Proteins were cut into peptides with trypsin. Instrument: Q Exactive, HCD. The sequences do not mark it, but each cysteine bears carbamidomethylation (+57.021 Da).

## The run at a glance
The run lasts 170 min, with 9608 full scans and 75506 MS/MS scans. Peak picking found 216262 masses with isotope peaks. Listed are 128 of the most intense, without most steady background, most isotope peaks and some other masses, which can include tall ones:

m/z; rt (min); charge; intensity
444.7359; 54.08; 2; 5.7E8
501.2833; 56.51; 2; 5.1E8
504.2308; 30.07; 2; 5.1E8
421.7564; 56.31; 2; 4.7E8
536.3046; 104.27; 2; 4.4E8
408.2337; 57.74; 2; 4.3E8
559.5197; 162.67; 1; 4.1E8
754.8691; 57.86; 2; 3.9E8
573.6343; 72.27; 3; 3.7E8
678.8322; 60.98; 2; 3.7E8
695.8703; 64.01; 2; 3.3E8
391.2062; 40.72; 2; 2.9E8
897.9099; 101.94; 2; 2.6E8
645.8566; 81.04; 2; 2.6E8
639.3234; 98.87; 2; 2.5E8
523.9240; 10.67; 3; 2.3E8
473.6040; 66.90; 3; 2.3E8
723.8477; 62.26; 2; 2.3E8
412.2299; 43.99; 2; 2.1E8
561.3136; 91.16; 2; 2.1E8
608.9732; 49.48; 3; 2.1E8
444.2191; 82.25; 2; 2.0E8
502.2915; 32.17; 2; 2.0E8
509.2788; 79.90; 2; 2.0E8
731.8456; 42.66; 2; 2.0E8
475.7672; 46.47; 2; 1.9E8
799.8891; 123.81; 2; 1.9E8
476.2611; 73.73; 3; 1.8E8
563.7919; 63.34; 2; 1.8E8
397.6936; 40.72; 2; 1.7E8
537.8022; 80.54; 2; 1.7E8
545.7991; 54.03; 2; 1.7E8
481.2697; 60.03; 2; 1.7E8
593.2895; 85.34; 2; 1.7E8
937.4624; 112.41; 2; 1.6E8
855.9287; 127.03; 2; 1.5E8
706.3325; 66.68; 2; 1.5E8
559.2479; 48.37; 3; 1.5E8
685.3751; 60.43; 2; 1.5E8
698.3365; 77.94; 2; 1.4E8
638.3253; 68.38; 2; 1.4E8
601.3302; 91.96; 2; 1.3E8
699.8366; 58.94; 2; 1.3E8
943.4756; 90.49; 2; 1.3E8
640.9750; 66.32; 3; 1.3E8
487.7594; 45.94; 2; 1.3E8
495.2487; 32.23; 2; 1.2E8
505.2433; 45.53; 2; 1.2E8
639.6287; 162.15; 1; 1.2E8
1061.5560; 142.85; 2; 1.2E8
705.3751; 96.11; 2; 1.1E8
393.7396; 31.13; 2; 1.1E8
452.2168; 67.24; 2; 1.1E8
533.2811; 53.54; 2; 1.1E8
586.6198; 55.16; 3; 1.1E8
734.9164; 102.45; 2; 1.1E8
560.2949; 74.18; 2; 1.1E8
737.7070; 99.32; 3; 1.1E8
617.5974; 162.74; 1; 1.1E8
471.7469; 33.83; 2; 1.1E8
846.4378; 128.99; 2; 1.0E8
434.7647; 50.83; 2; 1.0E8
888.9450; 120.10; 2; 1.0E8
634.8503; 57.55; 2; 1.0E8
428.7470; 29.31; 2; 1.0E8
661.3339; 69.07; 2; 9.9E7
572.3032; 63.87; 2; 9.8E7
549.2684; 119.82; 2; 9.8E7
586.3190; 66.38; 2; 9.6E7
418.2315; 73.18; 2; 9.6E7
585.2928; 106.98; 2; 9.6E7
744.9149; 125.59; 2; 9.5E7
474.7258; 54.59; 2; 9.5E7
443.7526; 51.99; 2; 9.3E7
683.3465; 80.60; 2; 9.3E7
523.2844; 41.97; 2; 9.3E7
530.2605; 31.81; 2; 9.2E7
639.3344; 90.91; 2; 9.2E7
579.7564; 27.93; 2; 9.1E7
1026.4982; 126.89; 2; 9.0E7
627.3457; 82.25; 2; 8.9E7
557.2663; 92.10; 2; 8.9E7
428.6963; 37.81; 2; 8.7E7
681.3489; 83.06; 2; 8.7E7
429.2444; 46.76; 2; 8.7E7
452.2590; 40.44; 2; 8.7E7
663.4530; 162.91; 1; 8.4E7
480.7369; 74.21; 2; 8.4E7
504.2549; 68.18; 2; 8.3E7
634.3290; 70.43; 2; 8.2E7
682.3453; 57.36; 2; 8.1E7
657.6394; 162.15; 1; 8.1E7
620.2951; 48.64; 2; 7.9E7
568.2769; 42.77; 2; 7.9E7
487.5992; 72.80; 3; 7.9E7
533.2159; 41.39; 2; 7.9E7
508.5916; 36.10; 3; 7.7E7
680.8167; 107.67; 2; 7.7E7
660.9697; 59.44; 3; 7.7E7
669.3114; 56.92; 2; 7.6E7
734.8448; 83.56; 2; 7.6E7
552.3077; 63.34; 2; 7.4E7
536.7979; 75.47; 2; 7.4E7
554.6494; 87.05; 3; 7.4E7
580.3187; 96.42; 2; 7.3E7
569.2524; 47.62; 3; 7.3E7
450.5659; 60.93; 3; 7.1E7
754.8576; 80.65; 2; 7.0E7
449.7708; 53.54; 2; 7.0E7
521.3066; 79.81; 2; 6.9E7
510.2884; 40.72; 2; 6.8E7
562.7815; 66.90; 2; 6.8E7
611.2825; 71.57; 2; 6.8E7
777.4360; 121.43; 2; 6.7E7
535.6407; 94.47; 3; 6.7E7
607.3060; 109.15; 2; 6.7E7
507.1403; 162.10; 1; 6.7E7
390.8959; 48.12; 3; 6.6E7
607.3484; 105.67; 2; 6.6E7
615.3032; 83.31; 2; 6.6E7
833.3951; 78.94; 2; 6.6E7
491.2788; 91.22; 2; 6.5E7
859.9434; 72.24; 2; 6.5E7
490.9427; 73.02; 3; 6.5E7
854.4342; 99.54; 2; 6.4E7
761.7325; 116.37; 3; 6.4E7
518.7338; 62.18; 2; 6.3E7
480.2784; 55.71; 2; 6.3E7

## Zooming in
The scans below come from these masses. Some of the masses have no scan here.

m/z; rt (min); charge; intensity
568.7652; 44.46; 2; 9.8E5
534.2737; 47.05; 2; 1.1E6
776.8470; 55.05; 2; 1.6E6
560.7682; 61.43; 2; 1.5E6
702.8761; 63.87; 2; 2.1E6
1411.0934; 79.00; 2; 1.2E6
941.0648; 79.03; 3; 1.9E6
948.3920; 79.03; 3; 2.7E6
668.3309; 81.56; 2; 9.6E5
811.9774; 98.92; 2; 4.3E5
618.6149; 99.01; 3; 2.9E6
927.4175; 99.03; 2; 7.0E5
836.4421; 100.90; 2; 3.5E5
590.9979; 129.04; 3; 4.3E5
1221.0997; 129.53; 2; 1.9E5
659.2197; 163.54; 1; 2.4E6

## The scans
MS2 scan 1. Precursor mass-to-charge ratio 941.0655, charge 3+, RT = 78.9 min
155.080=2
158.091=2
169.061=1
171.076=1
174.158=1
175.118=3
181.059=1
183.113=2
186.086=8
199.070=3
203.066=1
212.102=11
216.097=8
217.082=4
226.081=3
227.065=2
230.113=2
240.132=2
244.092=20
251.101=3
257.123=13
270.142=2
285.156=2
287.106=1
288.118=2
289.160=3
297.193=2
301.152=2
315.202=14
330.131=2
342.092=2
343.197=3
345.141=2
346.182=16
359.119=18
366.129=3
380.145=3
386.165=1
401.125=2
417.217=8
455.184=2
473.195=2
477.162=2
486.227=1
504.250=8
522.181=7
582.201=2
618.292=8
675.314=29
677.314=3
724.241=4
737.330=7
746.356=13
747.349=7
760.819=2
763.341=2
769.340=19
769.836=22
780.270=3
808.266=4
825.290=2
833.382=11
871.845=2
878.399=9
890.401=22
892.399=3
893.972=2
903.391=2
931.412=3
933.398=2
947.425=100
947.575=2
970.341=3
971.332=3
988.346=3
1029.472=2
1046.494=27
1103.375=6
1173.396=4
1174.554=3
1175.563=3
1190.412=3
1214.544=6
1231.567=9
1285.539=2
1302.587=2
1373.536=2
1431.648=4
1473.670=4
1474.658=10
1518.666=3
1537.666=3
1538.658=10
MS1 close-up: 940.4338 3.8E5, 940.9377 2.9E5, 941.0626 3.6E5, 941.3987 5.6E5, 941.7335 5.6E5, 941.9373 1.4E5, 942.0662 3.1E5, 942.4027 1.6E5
Peak assignments:
- 175.118: y1
- 289.160: y3
- 346.182: y4
- 417.217: y5
- 504.250: y6
- 618.292: y7
- 675.314: y8
- 746.356: y9
- 833.382: y10
- 890.401: y11
- 947.425: y12
- 1046.494: y13
- 1174.554: y14
- 1231.567: y15
- 1431.648: y17
- 1518.666: y18
- 244.092: b2
- 359.119: b3
- 522.181: b4
- 724.241: b6
- 825.290: b7
- 988.346: b8
- 1103.375: b9
- 1190.412: b10
- 158.091: y1-NH3
- 1029.472: y13-NH3
- 1214.544: y15-NH3
- 226.081: b2-H2O
- 227.065: b2-NH3
- 342.092: b3-NH3
- 808.266: b7-NH3
- 970.341: b8-H2O
- 971.332: b8-NH3
- 216.097: a2
- 186.086: internal-GQ
- 199.070: internal-DT-H2O
- 203.066: internal-SD
- 217.082: internal-DT
- 251.101: internal-YS
- 257.123: internal-AGQ
- 285.156: internal-GQV
- 288.118: internal-SEA
- 301.152: internal-VGGS
- 345.141: internal-SEAG
- 366.129: internal-DYS
- 380.145: internal-DTY
- 386.165: internal-EAGQ
- 1175.563: y14 13C
What it could be:
* NEDYSDTYDSLSEAGQVGGSAGNSAGGGR | 0.99

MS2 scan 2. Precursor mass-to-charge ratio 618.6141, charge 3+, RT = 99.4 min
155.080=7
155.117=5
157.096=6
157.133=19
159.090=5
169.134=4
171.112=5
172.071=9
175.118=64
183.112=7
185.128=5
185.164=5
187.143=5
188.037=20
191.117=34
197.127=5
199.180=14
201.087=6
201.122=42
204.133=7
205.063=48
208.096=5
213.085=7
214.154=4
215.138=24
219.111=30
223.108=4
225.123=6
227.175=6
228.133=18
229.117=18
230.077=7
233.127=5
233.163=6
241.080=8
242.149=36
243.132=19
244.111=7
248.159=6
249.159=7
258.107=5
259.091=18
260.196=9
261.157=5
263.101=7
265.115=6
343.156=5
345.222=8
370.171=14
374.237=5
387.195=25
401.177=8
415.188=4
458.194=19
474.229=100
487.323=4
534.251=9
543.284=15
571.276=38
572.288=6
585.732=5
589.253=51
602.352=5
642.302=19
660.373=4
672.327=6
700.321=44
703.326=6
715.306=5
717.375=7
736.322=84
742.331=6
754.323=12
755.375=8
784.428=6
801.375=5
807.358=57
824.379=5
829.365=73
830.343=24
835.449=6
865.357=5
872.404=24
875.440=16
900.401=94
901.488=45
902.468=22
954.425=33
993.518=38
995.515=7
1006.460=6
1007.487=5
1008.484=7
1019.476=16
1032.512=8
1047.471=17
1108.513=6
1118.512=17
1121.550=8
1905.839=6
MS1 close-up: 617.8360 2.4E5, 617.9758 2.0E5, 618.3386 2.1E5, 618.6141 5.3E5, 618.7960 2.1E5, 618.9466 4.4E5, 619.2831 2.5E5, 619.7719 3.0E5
Peak assignments:
- 175.118: y1
- 387.195: y3
- 474.229: y4
- 589.253: y5
- 736.322: y6
- 807.358: y7
- 954.425: y8
- 401.177: b3
- 458.194: b4
- 571.276: b5
- 700.321: b6
- 829.365: b7
- 415.188: b7++
- 900.401: b8
- 1047.471: b9
- 1118.512: b10
- 370.171: y3-NH3
- 543.284: a5
- 672.327: a6
- 872.404: a8
- 1019.476: a9
- 171.112: internal-GI
- 191.117: internal-AF-CO
- 201.087: internal-EA
- 213.085: internal-PD
- 215.138: internal-IE-CO
- 219.111: internal-AF
- 225.123: internal-IE-H2O
- 241.080: internal-EE-H2O
- 243.132: internal-IE
- 259.091: internal-EE
- 263.101: internal-FD
What it could be:
* REDGIEEAFAFDSPDR | 0.99

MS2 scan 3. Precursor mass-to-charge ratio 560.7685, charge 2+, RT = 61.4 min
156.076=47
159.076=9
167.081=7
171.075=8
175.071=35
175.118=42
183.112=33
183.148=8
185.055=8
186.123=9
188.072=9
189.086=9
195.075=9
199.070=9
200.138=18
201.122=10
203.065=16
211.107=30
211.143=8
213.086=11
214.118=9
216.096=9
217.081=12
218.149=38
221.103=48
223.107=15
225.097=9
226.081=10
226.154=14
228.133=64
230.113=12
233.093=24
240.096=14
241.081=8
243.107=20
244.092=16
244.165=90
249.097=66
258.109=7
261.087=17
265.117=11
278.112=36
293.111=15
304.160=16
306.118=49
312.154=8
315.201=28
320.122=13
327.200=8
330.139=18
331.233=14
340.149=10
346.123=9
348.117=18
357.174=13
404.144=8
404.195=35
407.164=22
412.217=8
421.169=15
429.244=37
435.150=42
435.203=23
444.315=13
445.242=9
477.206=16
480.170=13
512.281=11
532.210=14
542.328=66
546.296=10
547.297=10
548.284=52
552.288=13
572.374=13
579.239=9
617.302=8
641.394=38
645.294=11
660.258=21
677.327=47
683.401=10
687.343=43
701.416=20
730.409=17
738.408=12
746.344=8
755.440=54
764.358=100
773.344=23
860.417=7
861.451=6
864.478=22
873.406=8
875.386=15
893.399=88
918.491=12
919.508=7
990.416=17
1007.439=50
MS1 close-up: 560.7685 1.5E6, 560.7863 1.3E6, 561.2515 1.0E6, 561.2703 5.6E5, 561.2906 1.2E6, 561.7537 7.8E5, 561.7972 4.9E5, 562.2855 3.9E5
Peak assignments:
- 175.118: y1
- 304.160: y2
- 435.203: y3
- 548.284: y4
- 677.327: y5
- 764.358: y6
- 893.399: y7
- 1007.439: y8
- 228.133: b2
- 357.174: b3
- 746.344: y6-H2O
- 875.386: y7-H2O
- 990.416: y8-NH3
- 211.107: b2-NH3
- 340.149: b3-NH3
- 200.138: a2
- 346.123: internal-ESE
What it could be:
* LNESELMER | 0.99

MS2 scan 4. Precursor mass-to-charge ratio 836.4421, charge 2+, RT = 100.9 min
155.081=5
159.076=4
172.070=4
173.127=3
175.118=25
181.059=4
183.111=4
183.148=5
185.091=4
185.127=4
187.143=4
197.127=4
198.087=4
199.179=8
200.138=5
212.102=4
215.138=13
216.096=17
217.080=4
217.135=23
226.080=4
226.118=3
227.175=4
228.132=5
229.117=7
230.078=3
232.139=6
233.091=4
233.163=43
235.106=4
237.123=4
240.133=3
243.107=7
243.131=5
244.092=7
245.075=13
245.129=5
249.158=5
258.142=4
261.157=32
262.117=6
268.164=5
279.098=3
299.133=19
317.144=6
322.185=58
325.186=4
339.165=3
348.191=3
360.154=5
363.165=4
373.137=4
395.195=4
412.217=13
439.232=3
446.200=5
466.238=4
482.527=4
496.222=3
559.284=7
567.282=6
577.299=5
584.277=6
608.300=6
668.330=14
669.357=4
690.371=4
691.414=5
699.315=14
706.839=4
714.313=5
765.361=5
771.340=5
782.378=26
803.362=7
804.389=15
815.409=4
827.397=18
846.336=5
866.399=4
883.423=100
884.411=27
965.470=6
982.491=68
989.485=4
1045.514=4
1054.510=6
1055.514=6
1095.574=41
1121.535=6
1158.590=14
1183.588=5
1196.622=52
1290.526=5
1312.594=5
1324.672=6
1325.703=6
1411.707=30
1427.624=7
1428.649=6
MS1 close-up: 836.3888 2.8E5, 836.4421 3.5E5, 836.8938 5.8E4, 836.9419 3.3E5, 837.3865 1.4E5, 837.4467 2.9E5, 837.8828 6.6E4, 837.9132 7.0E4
Peak assignments:
- 175.118: y1
- 232.139: y2
- 466.238: y4
- 567.282: y5
- 668.330: y6
- 782.378: y7
- 883.423: y8
- 982.491: y9
- 1095.574: y10
- 1196.622: y11
- 1324.672: y12
- 1411.707: y13
- 261.157: b2
- 348.191: b3
- 577.299: b5
- 690.371: b6
- 866.399: y8-NH3
- 965.470: y9-NH3
- 559.284: b5-H2O
- 233.163: a2
- 187.143: internal-TL-CO
- 197.127: internal-TL-H2O
- 198.087: internal-SQ-H2O
- 215.138: internal-TL
- 216.096: internal-SQ
- 235.106: internal-FS
- 299.133: internal-SQT-H2O
- 317.144: internal-SQT
- 363.165: internal-FSQ
What it could be:
* IFSQTLVTNTTSFGR | 0.99

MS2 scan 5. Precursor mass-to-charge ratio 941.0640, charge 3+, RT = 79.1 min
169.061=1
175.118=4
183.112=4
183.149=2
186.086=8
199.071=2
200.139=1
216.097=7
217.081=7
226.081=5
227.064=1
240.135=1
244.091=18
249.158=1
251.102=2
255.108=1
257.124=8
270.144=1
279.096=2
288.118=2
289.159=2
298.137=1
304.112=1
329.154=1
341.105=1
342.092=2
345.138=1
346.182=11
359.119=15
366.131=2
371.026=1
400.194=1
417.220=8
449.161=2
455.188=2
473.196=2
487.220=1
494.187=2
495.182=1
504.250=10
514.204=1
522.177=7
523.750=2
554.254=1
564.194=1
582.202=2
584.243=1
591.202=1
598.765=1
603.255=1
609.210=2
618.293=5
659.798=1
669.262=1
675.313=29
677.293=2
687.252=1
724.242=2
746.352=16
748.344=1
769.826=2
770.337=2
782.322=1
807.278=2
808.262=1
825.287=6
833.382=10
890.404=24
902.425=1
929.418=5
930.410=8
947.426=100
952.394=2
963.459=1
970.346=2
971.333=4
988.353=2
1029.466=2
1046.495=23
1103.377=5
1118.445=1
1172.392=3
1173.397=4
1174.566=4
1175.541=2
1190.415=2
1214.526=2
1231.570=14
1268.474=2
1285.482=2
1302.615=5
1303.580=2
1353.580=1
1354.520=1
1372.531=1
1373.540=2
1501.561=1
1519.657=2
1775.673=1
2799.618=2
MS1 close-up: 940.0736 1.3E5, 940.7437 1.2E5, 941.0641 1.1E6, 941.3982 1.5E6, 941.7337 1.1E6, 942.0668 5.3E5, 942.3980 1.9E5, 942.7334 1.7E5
The same precursor as scan 1 and at about the same time. The peaks in common include scan 1's y7, y8, y9, y10, y11, y12, y13 and y15.
Peak assignments:
- 175.118: y1
- 289.159: y3
- 346.182: y4
- 417.220: y5
- 504.250: y6
- 618.293: y7
- 675.313: y8
- 746.352: y9
- 833.382: y10
- 890.404: y11
- 947.426: y12
- 1046.495: y13
- 523.750: y13++
- 1231.570: y15
- 1302.615: y16
- 244.091: b2
- 359.119: b3
- 522.177: b4
- 609.210: b5
- 724.242: b6
- 825.287: b7
- 988.353: b8
- 1103.377: b9
- 1190.415: b10
- 1775.673: b16
- 329.154: y4-NH3
- 400.194: y5-NH3
- 487.220: y6-NH3
- 929.418: y12-H2O
- 930.410: y12-NH3
- 1029.466: y13-NH3
- 226.081: b2-H2O
- 227.064: b2-NH3
- 341.105: b3-H2O
- 342.092: b3-NH3
- 591.202: b5-H2O
- 807.278: b7-H2O
- 808.262: b7-NH3
- 970.346: b8-H2O
- 971.333: b8-NH3
- 1172.392: b10-H2O
- 1285.482: b11-H2O
- 1501.561: b13-H2O
- 216.097: a2
- 494.187: a4
- 186.086: internal-GQ
- 199.071: internal-DT-H2O
- 217.081: internal-DT
- 251.102: internal-YS
- 257.124: internal-AGQ
- 279.096: internal-DY
- 288.118: internal-SEA
- 304.112: internal-SDT
- 345.138: internal-SEAG
- 366.131: internal-DYS
- 1173.397: b10-H2O 13C
What it could be:
* NEDYSDTYDSLSEAGQVGGSAGNSAGGGR | 0.99

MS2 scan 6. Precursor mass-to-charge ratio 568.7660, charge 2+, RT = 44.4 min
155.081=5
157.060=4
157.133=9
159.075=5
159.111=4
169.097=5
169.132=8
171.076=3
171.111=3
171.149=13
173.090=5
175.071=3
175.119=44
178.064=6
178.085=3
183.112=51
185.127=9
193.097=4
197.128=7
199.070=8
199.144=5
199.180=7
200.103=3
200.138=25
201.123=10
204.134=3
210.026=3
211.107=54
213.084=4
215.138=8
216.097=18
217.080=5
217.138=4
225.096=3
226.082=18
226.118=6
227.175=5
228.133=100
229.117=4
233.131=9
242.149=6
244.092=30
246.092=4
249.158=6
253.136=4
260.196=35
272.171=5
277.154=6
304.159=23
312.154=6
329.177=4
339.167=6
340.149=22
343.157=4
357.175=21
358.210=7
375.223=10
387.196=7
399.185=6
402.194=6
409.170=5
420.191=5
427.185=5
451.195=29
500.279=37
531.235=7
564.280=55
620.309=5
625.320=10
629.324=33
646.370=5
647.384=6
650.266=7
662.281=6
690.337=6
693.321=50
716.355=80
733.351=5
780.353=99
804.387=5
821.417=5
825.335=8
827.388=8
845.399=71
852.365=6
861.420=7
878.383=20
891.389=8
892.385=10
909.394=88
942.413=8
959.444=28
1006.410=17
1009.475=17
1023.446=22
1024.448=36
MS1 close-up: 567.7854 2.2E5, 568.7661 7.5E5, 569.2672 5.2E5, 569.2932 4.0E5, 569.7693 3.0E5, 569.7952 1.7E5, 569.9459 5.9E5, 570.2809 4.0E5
Against scan 3, this peptide measures about 15.99 Da heavier. Shared peaks include scan 3's b2, b3, y1 and y2. Moved by the same mass: scan 3's y3 to 451.195, y4 to 564.280, y5 to 693.321, y6 to 780.353, y7 to 909.394.
Peak assignments:
- 175.119: y1
- 304.159: y2
- 451.195: y3
- 564.280: y4
- 693.321: y5
- 780.353: y6
- 909.394: y7
- 1023.446: y8
- 228.133: b2
- 357.175: b3
- 387.196: y3-CH4SO
- 500.279: y4-CH4SO
- 629.324: y5-CH4SO
- 716.355: y6-CH4SO
- 845.399: y7-CH4SO
- 891.389: y7-H2O
- 959.444: y8-CH4SO
- 1006.410: y8-NH3
- 211.107: b2-NH3
- 339.167: b3-H2O
- 340.149: b3-NH3
- 427.185: b4-NH3
- 200.138: a2
- 329.177: a3
- 199.070: internal-ES-H2O
- 216.097: internal-NE-CO
- 217.080: internal-ES
- 226.082: internal-NE-H2O
- 244.092: internal-NE
What it could be:
* LNESELM(ox)ER | 0.99

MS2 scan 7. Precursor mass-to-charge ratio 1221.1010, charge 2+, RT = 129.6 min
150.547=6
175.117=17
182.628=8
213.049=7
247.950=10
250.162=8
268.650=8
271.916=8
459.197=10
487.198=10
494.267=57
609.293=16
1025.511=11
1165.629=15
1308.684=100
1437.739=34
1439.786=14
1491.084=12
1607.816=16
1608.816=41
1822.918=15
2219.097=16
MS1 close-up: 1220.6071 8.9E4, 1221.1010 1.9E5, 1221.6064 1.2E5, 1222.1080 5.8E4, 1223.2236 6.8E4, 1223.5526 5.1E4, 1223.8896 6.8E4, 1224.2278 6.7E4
Peak assignments:
- 175.117: y1
- 494.267: y4
- 609.293: y5
- 1308.684: y12
- 1437.739: y13
- 1607.816: y15
- 1822.918: y17
- 1608.816: y15 13C
What it could be:
* GFGNGANNTGIEPSVGVFIDGVYR at M+1 | 0.85
* other | 0.15

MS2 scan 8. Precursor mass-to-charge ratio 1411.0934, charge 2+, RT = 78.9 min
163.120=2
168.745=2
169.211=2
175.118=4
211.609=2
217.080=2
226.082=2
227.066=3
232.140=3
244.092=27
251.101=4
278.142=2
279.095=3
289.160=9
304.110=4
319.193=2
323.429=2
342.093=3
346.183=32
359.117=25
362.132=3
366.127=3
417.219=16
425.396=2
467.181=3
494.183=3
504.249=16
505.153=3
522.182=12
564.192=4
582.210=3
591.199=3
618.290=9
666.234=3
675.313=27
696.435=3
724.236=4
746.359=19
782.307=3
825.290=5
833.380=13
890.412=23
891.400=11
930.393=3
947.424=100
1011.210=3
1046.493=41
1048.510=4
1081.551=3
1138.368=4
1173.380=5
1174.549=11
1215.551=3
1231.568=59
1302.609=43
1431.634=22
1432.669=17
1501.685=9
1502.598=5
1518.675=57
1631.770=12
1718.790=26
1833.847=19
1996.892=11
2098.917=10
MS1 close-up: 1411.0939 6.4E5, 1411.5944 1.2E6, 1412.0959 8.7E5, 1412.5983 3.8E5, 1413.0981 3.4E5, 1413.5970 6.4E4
Same neutral mass as scan 5, in a different charge state and at about the same time. Shared peaks include scan 5's y8, y9, y10, y11, y12, y13, y15 and y16.
Peak assignments:
- 175.118: y1
- 232.140: y2
- 289.160: y3
- 346.183: y4
- 417.219: y5
- 504.249: y6
- 618.290: y7
- 675.313: y8
- 746.359: y9
- 833.380: y10
- 890.412: y11
- 947.424: y12
- 1046.493: y13
- 1174.549: y14
- 1231.568: y15
- 1302.609: y16
- 1431.634: y17
- 1518.675: y18
- 1631.770: y19
- 1718.790: y20
- 1833.847: y21
- 1996.892: y22
- 244.092: b2
- 359.117: b3
- 522.182: b4
- 724.236: b6
- 825.290: b7
- 930.393: y12-NH3
- 226.082: b2-H2O
- 227.066: b2-NH3
- 342.093: b3-NH3
- 505.153: b4-NH3
- 591.199: b5-H2O
- 1173.380: b10-NH3
- 494.183: a4
- 217.080: internal-DT
- 251.101: internal-YS
- 279.095: internal-DY
- 304.110: internal-SDT
- 366.127: internal-DYS
What it could be:
* NEDYSDTYDSLSEAGQVGGSAGNSAGGGR | 0.99

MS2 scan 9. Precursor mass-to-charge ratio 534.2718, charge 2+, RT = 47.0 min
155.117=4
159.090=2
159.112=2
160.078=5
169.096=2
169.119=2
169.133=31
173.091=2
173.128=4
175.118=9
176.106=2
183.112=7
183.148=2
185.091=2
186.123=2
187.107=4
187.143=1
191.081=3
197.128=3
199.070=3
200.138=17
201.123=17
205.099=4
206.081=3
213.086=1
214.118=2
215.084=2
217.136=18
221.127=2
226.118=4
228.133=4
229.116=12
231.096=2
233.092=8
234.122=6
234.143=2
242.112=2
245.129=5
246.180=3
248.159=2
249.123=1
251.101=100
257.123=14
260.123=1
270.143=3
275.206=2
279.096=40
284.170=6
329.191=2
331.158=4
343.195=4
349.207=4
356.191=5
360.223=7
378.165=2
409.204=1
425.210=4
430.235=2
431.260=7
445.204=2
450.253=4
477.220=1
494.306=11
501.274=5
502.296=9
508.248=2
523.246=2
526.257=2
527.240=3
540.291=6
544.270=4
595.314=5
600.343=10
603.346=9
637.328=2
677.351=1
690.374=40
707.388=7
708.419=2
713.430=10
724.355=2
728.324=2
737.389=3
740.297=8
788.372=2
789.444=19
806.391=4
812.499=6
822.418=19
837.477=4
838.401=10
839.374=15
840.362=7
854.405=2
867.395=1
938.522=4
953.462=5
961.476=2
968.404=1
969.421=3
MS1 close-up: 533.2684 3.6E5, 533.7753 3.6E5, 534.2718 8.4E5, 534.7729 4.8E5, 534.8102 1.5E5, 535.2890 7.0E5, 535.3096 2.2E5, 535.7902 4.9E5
Peak assignments:
- 246.180: y2
- 360.223: y3
- 431.260: y4
- 502.296: y5
- 603.346: y6
- 690.374: y7
- 789.444: y8
- 279.096: b2
- 378.165: b3
- 343.195: y3-NH3
- 251.101: a2
- 242.112: internal-STA-H2O
- 257.123: internal-AAN
- 260.123: internal-STA
- 331.158: internal-STAA
- 356.191: internal-AANV
What it could be:
* DYVSTAANVK | 0.95

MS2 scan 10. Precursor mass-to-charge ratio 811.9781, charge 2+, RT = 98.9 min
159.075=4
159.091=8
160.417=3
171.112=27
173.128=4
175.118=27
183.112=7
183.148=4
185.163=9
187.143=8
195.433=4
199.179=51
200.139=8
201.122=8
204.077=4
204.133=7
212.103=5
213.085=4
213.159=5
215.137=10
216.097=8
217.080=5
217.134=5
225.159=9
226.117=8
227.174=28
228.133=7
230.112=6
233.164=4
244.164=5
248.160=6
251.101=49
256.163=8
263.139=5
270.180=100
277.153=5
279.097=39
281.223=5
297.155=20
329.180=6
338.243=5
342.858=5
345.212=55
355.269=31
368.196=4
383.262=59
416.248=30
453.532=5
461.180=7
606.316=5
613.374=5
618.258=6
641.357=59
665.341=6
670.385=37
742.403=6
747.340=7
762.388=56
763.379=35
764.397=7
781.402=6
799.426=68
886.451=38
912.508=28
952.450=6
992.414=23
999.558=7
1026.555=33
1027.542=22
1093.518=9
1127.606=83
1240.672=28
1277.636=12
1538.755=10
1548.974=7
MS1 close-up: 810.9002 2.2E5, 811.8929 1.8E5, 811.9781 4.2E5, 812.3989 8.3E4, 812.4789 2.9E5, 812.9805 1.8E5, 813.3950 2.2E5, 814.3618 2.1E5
Peak assignments:
- 248.160: y2
- 345.212: y3
- 416.248: y4
- 641.357: y6
- 742.403: y7
- 799.426: y8
- 912.508: y9
- 1026.555: y10
- 1127.606: y11
- 1240.672: y12
- 171.112: b2
- 270.180: b3
- 383.262: b4
- 355.269: a4
- 159.075: internal-GT
- 185.163: internal-VL-CO
- 187.143: internal-IT-CO
- 199.179: internal-LI-CO
- 200.139: internal-NL-CO
- 213.159: internal-VL
- 215.137: internal-IT
- 216.097: internal-TN
- 226.117: internal-PQ
- 227.174: internal-LI
- 228.133: internal-NL
- 297.155: internal-PQA
- 329.180: internal-ITN
What it could be:
* IGVLITNLGTPQAPTK | 0.99

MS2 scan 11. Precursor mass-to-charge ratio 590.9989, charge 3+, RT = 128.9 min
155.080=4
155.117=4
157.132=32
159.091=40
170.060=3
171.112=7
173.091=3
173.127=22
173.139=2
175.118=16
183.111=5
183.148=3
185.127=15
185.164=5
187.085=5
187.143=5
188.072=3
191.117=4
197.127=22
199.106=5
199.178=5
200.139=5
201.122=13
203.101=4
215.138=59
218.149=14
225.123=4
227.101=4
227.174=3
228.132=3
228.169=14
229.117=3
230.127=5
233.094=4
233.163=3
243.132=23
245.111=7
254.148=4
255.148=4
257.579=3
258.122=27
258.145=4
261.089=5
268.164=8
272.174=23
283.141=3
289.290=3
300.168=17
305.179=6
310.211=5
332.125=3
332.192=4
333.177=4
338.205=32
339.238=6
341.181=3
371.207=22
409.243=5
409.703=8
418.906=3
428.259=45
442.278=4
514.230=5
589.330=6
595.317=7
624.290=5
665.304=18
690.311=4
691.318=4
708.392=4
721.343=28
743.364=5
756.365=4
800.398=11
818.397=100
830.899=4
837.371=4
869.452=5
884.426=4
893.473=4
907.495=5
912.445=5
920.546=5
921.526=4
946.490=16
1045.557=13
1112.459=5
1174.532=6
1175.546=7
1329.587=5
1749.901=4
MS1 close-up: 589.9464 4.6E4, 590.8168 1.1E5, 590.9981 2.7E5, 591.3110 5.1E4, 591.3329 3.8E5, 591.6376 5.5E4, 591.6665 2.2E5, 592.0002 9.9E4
Peak assignments:
- 218.149: y2
- 305.179: y3
- 624.290: y6
- 721.343: y7
- 818.397: y8
- 409.703: y8++
- 946.490: y9
- 1045.557: y10
- 243.132: b2
- 200.139: y2-H2O
- 201.122: y2-NH3
- 225.123: b2-H2O
- 338.205: b3-H2O
- 409.243: b4-H2O
- 595.317: b5-H2O
- 215.138: a2
- 155.080: internal-PG
- 157.132: internal-LA-CO
- 185.127: internal-LA
- 199.178: internal-LL-CO
- 227.174: internal-LL
- 228.169: internal-VK
- 230.127: internal-AW-CO
- 258.122: internal-AW
- 272.174: internal-WI-CO
- 300.168: internal-WI
- 371.207: internal-LAW
- 159.091: imm(W)
What it could be:
* ELLAWIVKPPGFDSAK | 0.99

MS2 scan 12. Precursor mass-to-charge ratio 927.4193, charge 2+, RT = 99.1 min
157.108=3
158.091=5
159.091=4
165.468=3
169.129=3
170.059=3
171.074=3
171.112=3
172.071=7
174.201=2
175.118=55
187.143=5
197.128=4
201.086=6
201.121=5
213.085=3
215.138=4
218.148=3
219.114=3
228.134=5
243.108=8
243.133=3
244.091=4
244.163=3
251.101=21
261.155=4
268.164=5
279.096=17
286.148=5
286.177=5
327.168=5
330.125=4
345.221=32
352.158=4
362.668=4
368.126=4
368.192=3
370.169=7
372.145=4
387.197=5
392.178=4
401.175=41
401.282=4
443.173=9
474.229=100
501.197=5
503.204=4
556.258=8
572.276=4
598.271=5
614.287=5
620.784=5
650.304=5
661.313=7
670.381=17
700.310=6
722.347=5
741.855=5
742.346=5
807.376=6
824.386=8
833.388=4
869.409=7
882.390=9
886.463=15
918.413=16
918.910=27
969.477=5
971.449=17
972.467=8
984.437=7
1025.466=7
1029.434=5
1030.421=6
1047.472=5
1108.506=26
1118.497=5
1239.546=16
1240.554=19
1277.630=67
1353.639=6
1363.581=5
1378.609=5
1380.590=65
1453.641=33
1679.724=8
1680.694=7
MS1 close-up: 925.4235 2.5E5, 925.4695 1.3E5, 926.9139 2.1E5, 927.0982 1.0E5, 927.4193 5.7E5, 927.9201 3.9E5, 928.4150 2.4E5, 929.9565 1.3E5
The same neutral mass as scan 2, at another charge and at about the same time. Shared peaks include scan 2's b3, b9, b10, y1, y3, y4 and y7.
Peak assignments:
- 175.118: y1
- 387.197: y3
- 474.229: y4
- 807.376: y7
- 1025.466: y9
- 1453.641: y13
- 286.148: b2
- 401.175: b3
- 1047.472: b9
- 1118.497: b10
- 1380.590: b12
- 1679.724: b15
- 157.108: y1-H2O
- 158.091: y1-NH3
- 370.169: y3-NH3
- 1378.609: y12-H2O
- 1680.694: y15-NH3
- 882.390: b8-H2O
- 1363.581: b12-NH3
- 918.413: precursor-H2O++
- 918.910: precursor-NH3++
- 171.112: internal-GI
- 201.086: internal-EA
- 213.085: internal-PD
- 215.138: internal-IE-CO
- 219.114: internal-AF
- 243.133: internal-IE
What it could be:
* REDGIEEAFAFDSPDR | 0.99

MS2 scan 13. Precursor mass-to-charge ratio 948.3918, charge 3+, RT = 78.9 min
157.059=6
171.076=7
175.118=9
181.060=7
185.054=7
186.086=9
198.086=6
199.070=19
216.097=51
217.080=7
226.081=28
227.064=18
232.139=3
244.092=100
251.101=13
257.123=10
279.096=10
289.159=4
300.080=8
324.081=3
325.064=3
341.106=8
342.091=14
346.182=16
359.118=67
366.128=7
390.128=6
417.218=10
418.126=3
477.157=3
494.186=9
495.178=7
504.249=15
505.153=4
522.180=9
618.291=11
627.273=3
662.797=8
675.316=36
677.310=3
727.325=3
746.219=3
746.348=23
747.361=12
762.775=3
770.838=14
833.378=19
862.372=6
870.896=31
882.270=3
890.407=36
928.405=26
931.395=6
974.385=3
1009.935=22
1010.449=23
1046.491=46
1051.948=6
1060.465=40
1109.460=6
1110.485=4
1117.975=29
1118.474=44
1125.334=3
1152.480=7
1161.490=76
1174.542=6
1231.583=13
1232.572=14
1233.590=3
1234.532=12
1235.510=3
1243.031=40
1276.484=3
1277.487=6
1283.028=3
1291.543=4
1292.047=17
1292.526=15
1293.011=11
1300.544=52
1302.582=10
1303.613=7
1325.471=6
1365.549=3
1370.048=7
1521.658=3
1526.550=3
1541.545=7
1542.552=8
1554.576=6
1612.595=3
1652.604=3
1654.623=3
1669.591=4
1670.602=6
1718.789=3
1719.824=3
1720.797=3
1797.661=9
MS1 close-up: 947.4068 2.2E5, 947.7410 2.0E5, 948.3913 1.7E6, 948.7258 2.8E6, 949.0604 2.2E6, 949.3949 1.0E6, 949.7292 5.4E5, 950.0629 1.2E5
Relative to scan 1, this peptide measures about 21.98 Da heavier. The peaks in common include that scan's y7, y8, y9, y10, y11, y13, y14 and y15.
Peak assignments:
- 175.118: y1
- 232.139: y2
- 289.159: y3
- 346.182: y4
- 417.218: y5
- 504.249: y6
- 618.291: y7
- 675.316: y8
- 746.348: y9
- 833.378: y10
- 890.407: y11
- 1046.491: y13
- 1174.542: y14
- 1231.583: y15
- 727.325: y17++
- 770.838: y18++
- 870.896: y20++
- 928.405: y21++
- 1009.935: y22++
- 1060.465: y23++
- 1117.975: y24++
- 1161.490: y25++
- 1243.031: y26++
- 1300.544: y27++
- 244.092: b2
- 359.118: b3
- 522.180: b4
- 1541.545: b13
- 1612.595: b14
- 1669.591: b15
- 1797.661: b16
- 862.372: y20-NH3++
- 1051.948: y23-NH3++
- 1109.460: y24-NH3++
- 1152.480: y25-H2O++
- 1291.543: y27-H2O++
- 226.081: b2-H2O
- 227.064: b2-NH3
- 341.106: b3-H2O
- 342.091: b3-NH3
- 505.153: b4-NH3
- 1652.604: b15-NH3
- 216.097: a2
- 494.186: a4
- 186.086: internal-GQ
- 199.070: internal-DT-H2O
- 217.080: internal-DT
- 251.101: internal-YS
- 257.123: internal-AGQ
- 279.096: internal-DY
- 366.128: internal-DYS
- 1118.474: y24++ 13C
- 1542.552: b13 13C
- 1670.602: b15 13C
What it could be:
* NEDYSDTYDSLSEAGQVGGSAGNSAGGGR, carrying a sodium ion in place of a proton (+21.982 Da) at an undetermined site | 0.90

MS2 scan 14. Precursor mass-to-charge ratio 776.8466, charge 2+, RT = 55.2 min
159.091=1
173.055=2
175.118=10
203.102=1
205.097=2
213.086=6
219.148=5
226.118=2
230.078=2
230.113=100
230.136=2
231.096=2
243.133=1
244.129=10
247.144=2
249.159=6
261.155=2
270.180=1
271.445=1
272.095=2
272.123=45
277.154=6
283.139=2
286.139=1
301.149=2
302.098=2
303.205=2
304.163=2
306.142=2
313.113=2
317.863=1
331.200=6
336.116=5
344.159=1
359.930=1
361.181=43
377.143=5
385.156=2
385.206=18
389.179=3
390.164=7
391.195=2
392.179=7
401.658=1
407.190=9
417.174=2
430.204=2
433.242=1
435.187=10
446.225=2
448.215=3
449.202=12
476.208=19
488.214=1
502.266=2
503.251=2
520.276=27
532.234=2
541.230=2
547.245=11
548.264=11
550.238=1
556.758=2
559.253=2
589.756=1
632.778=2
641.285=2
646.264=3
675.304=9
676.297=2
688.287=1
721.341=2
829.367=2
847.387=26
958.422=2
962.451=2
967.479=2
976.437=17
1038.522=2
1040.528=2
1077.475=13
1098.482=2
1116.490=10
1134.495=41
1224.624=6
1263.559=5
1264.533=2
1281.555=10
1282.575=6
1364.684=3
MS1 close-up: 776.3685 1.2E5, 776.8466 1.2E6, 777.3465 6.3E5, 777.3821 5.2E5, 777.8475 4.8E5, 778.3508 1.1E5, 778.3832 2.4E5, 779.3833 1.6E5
Peak assignments:
- 175.118: y1
- 304.163: y2
- 361.181: y3
- 547.245: y5
- 675.304: y6
- 847.387: y8
- 976.437: y9
- 1134.495: y11
- 1281.555: y12
- 641.285: y12++
- 173.055: b2
- 272.123: b3
- 476.208: b5
- 1077.475: b11
- 344.159: y3-NH3
- 829.367: y8-H2O
- 958.422: y9-H2O
- 1116.490: y11-H2O
- 1263.559: y12-H2O
- 1264.533: y12-NH3
- 632.778: y12-NH3++
- 559.253: b6-H2O
- 688.287: b7-H2O
- 244.129: a3
- 448.215: a5
- 203.102: internal-TE-CO
- 205.097: internal-FG
- 213.086: internal-TE-H2O
- 219.148: internal-VF-CO
- 230.113: internal-TQ
- 231.096: internal-TE
- 247.144: internal-VF
- 283.139: internal-ATQ-H2O
- 301.149: internal-ATQ
- 302.098: internal-N(deam)GE
- 306.142: internal-FGT
- 435.187: internal-FGTE
What it could be:
* GDVFGTEATQAN(deam)GER | 0.99

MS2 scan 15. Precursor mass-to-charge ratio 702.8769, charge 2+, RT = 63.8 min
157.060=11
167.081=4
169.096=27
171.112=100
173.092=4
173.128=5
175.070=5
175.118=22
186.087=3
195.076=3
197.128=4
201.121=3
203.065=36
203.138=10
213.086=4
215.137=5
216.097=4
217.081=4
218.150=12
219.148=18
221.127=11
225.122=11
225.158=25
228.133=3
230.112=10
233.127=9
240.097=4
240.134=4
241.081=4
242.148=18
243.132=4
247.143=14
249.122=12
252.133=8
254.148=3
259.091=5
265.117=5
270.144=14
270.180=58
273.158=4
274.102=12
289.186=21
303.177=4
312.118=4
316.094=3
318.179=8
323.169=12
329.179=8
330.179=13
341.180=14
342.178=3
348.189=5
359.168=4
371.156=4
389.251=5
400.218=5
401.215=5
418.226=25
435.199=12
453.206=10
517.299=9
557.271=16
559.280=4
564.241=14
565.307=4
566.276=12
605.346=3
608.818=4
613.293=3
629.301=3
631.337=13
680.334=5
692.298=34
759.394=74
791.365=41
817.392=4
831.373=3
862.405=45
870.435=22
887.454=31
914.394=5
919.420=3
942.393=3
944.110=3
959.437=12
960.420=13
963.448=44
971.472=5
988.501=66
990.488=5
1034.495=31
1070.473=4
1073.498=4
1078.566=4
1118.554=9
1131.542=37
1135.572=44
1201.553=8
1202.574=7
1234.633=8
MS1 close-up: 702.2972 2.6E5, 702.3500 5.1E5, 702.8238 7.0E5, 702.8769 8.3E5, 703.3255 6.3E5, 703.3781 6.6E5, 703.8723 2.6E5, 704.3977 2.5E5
Peak assignments:
- 218.150: y2
- 289.186: y3
- 418.226: y4
- 517.299: y5
- 631.337: y6
- 759.394: y8
- 887.454: y9
- 988.501: y10
- 1135.572: y11
- 1234.633: y12
- 171.112: b2
- 270.180: b3
- 201.121: y2-NH3
- 400.218: y4-H2O
- 971.472: y10-NH3
- 1118.554: y11-NH3
- 559.280: y11-H2O++
- 608.818: y12-H2O++
- 870.435: b9-H2O
- 318.179: internal-AVF
- 330.179: internal-VFT-H2O
- 342.178: internal-GANV
- 348.189: internal-VFT
What it could be:
* VAVFTQGANVEAAK | 0.99

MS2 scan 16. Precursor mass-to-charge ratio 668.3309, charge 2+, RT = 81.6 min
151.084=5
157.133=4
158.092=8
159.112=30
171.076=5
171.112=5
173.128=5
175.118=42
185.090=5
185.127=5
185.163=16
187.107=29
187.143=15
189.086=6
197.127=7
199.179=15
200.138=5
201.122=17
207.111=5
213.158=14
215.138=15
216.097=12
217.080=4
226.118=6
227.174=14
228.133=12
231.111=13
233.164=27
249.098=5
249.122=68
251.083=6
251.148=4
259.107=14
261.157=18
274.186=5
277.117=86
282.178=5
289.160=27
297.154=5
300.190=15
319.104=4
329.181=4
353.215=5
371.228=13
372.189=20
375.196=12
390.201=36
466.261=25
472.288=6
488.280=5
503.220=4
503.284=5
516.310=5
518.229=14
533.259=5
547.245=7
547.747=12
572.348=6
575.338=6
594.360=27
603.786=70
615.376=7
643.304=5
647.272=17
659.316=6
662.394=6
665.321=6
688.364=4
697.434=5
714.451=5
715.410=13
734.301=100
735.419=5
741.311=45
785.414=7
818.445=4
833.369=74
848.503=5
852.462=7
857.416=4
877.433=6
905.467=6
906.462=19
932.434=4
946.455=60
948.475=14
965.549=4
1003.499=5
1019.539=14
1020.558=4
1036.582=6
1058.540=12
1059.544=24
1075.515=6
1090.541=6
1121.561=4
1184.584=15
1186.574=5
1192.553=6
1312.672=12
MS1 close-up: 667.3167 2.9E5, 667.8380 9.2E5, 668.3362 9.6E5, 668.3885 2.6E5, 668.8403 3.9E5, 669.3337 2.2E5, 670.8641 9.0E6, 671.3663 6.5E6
Peak assignments:
- 175.118: y1
- 516.310: y4
- 615.376: y5
- 714.451: y6
- 1058.540: y9
- 277.117: b2
- 158.092: y1-NH3
- 259.107: b2-H2O
- 249.122: a2
- 659.316: precursor-NH3++
- 1059.544: y9 13C
What it could be:
* FEDNDVVVLER at M+1 | 0.99

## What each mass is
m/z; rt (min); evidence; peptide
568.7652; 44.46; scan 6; LNESELM(ox)ER
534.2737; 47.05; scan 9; DYVSTAANVK
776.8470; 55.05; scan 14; GDVFGTEATQAN(deam)GER
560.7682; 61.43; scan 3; LNESELMER
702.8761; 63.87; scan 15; VAVFTQGANVEAAK
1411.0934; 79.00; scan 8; NEDYSDTYDSLSEAGQVGGSAGNSAGGGR
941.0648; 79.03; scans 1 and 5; NEDYSDTYDSLSEAGQVGGSAGNSAGGGR
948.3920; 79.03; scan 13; NEDYSDTYDSLSEAGQVGGSAGNSAGGGR with a sodium ion in place of a proton (+21.982 Da); the site is not settled
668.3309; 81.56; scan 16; FEDNDVVVLER at M+1
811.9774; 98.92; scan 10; IGVLITNLGTPQAPTK
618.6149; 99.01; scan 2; REDGIEEAFAFDSPDR
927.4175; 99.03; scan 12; REDGIEEAFAFDSPDR
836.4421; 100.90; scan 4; IFSQTLVTNTTSFGR
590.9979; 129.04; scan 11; ELLAWIVKPPGFDSAK
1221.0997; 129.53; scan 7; GFGNGANNTGIEPSVGVFIDGVYR at M+1
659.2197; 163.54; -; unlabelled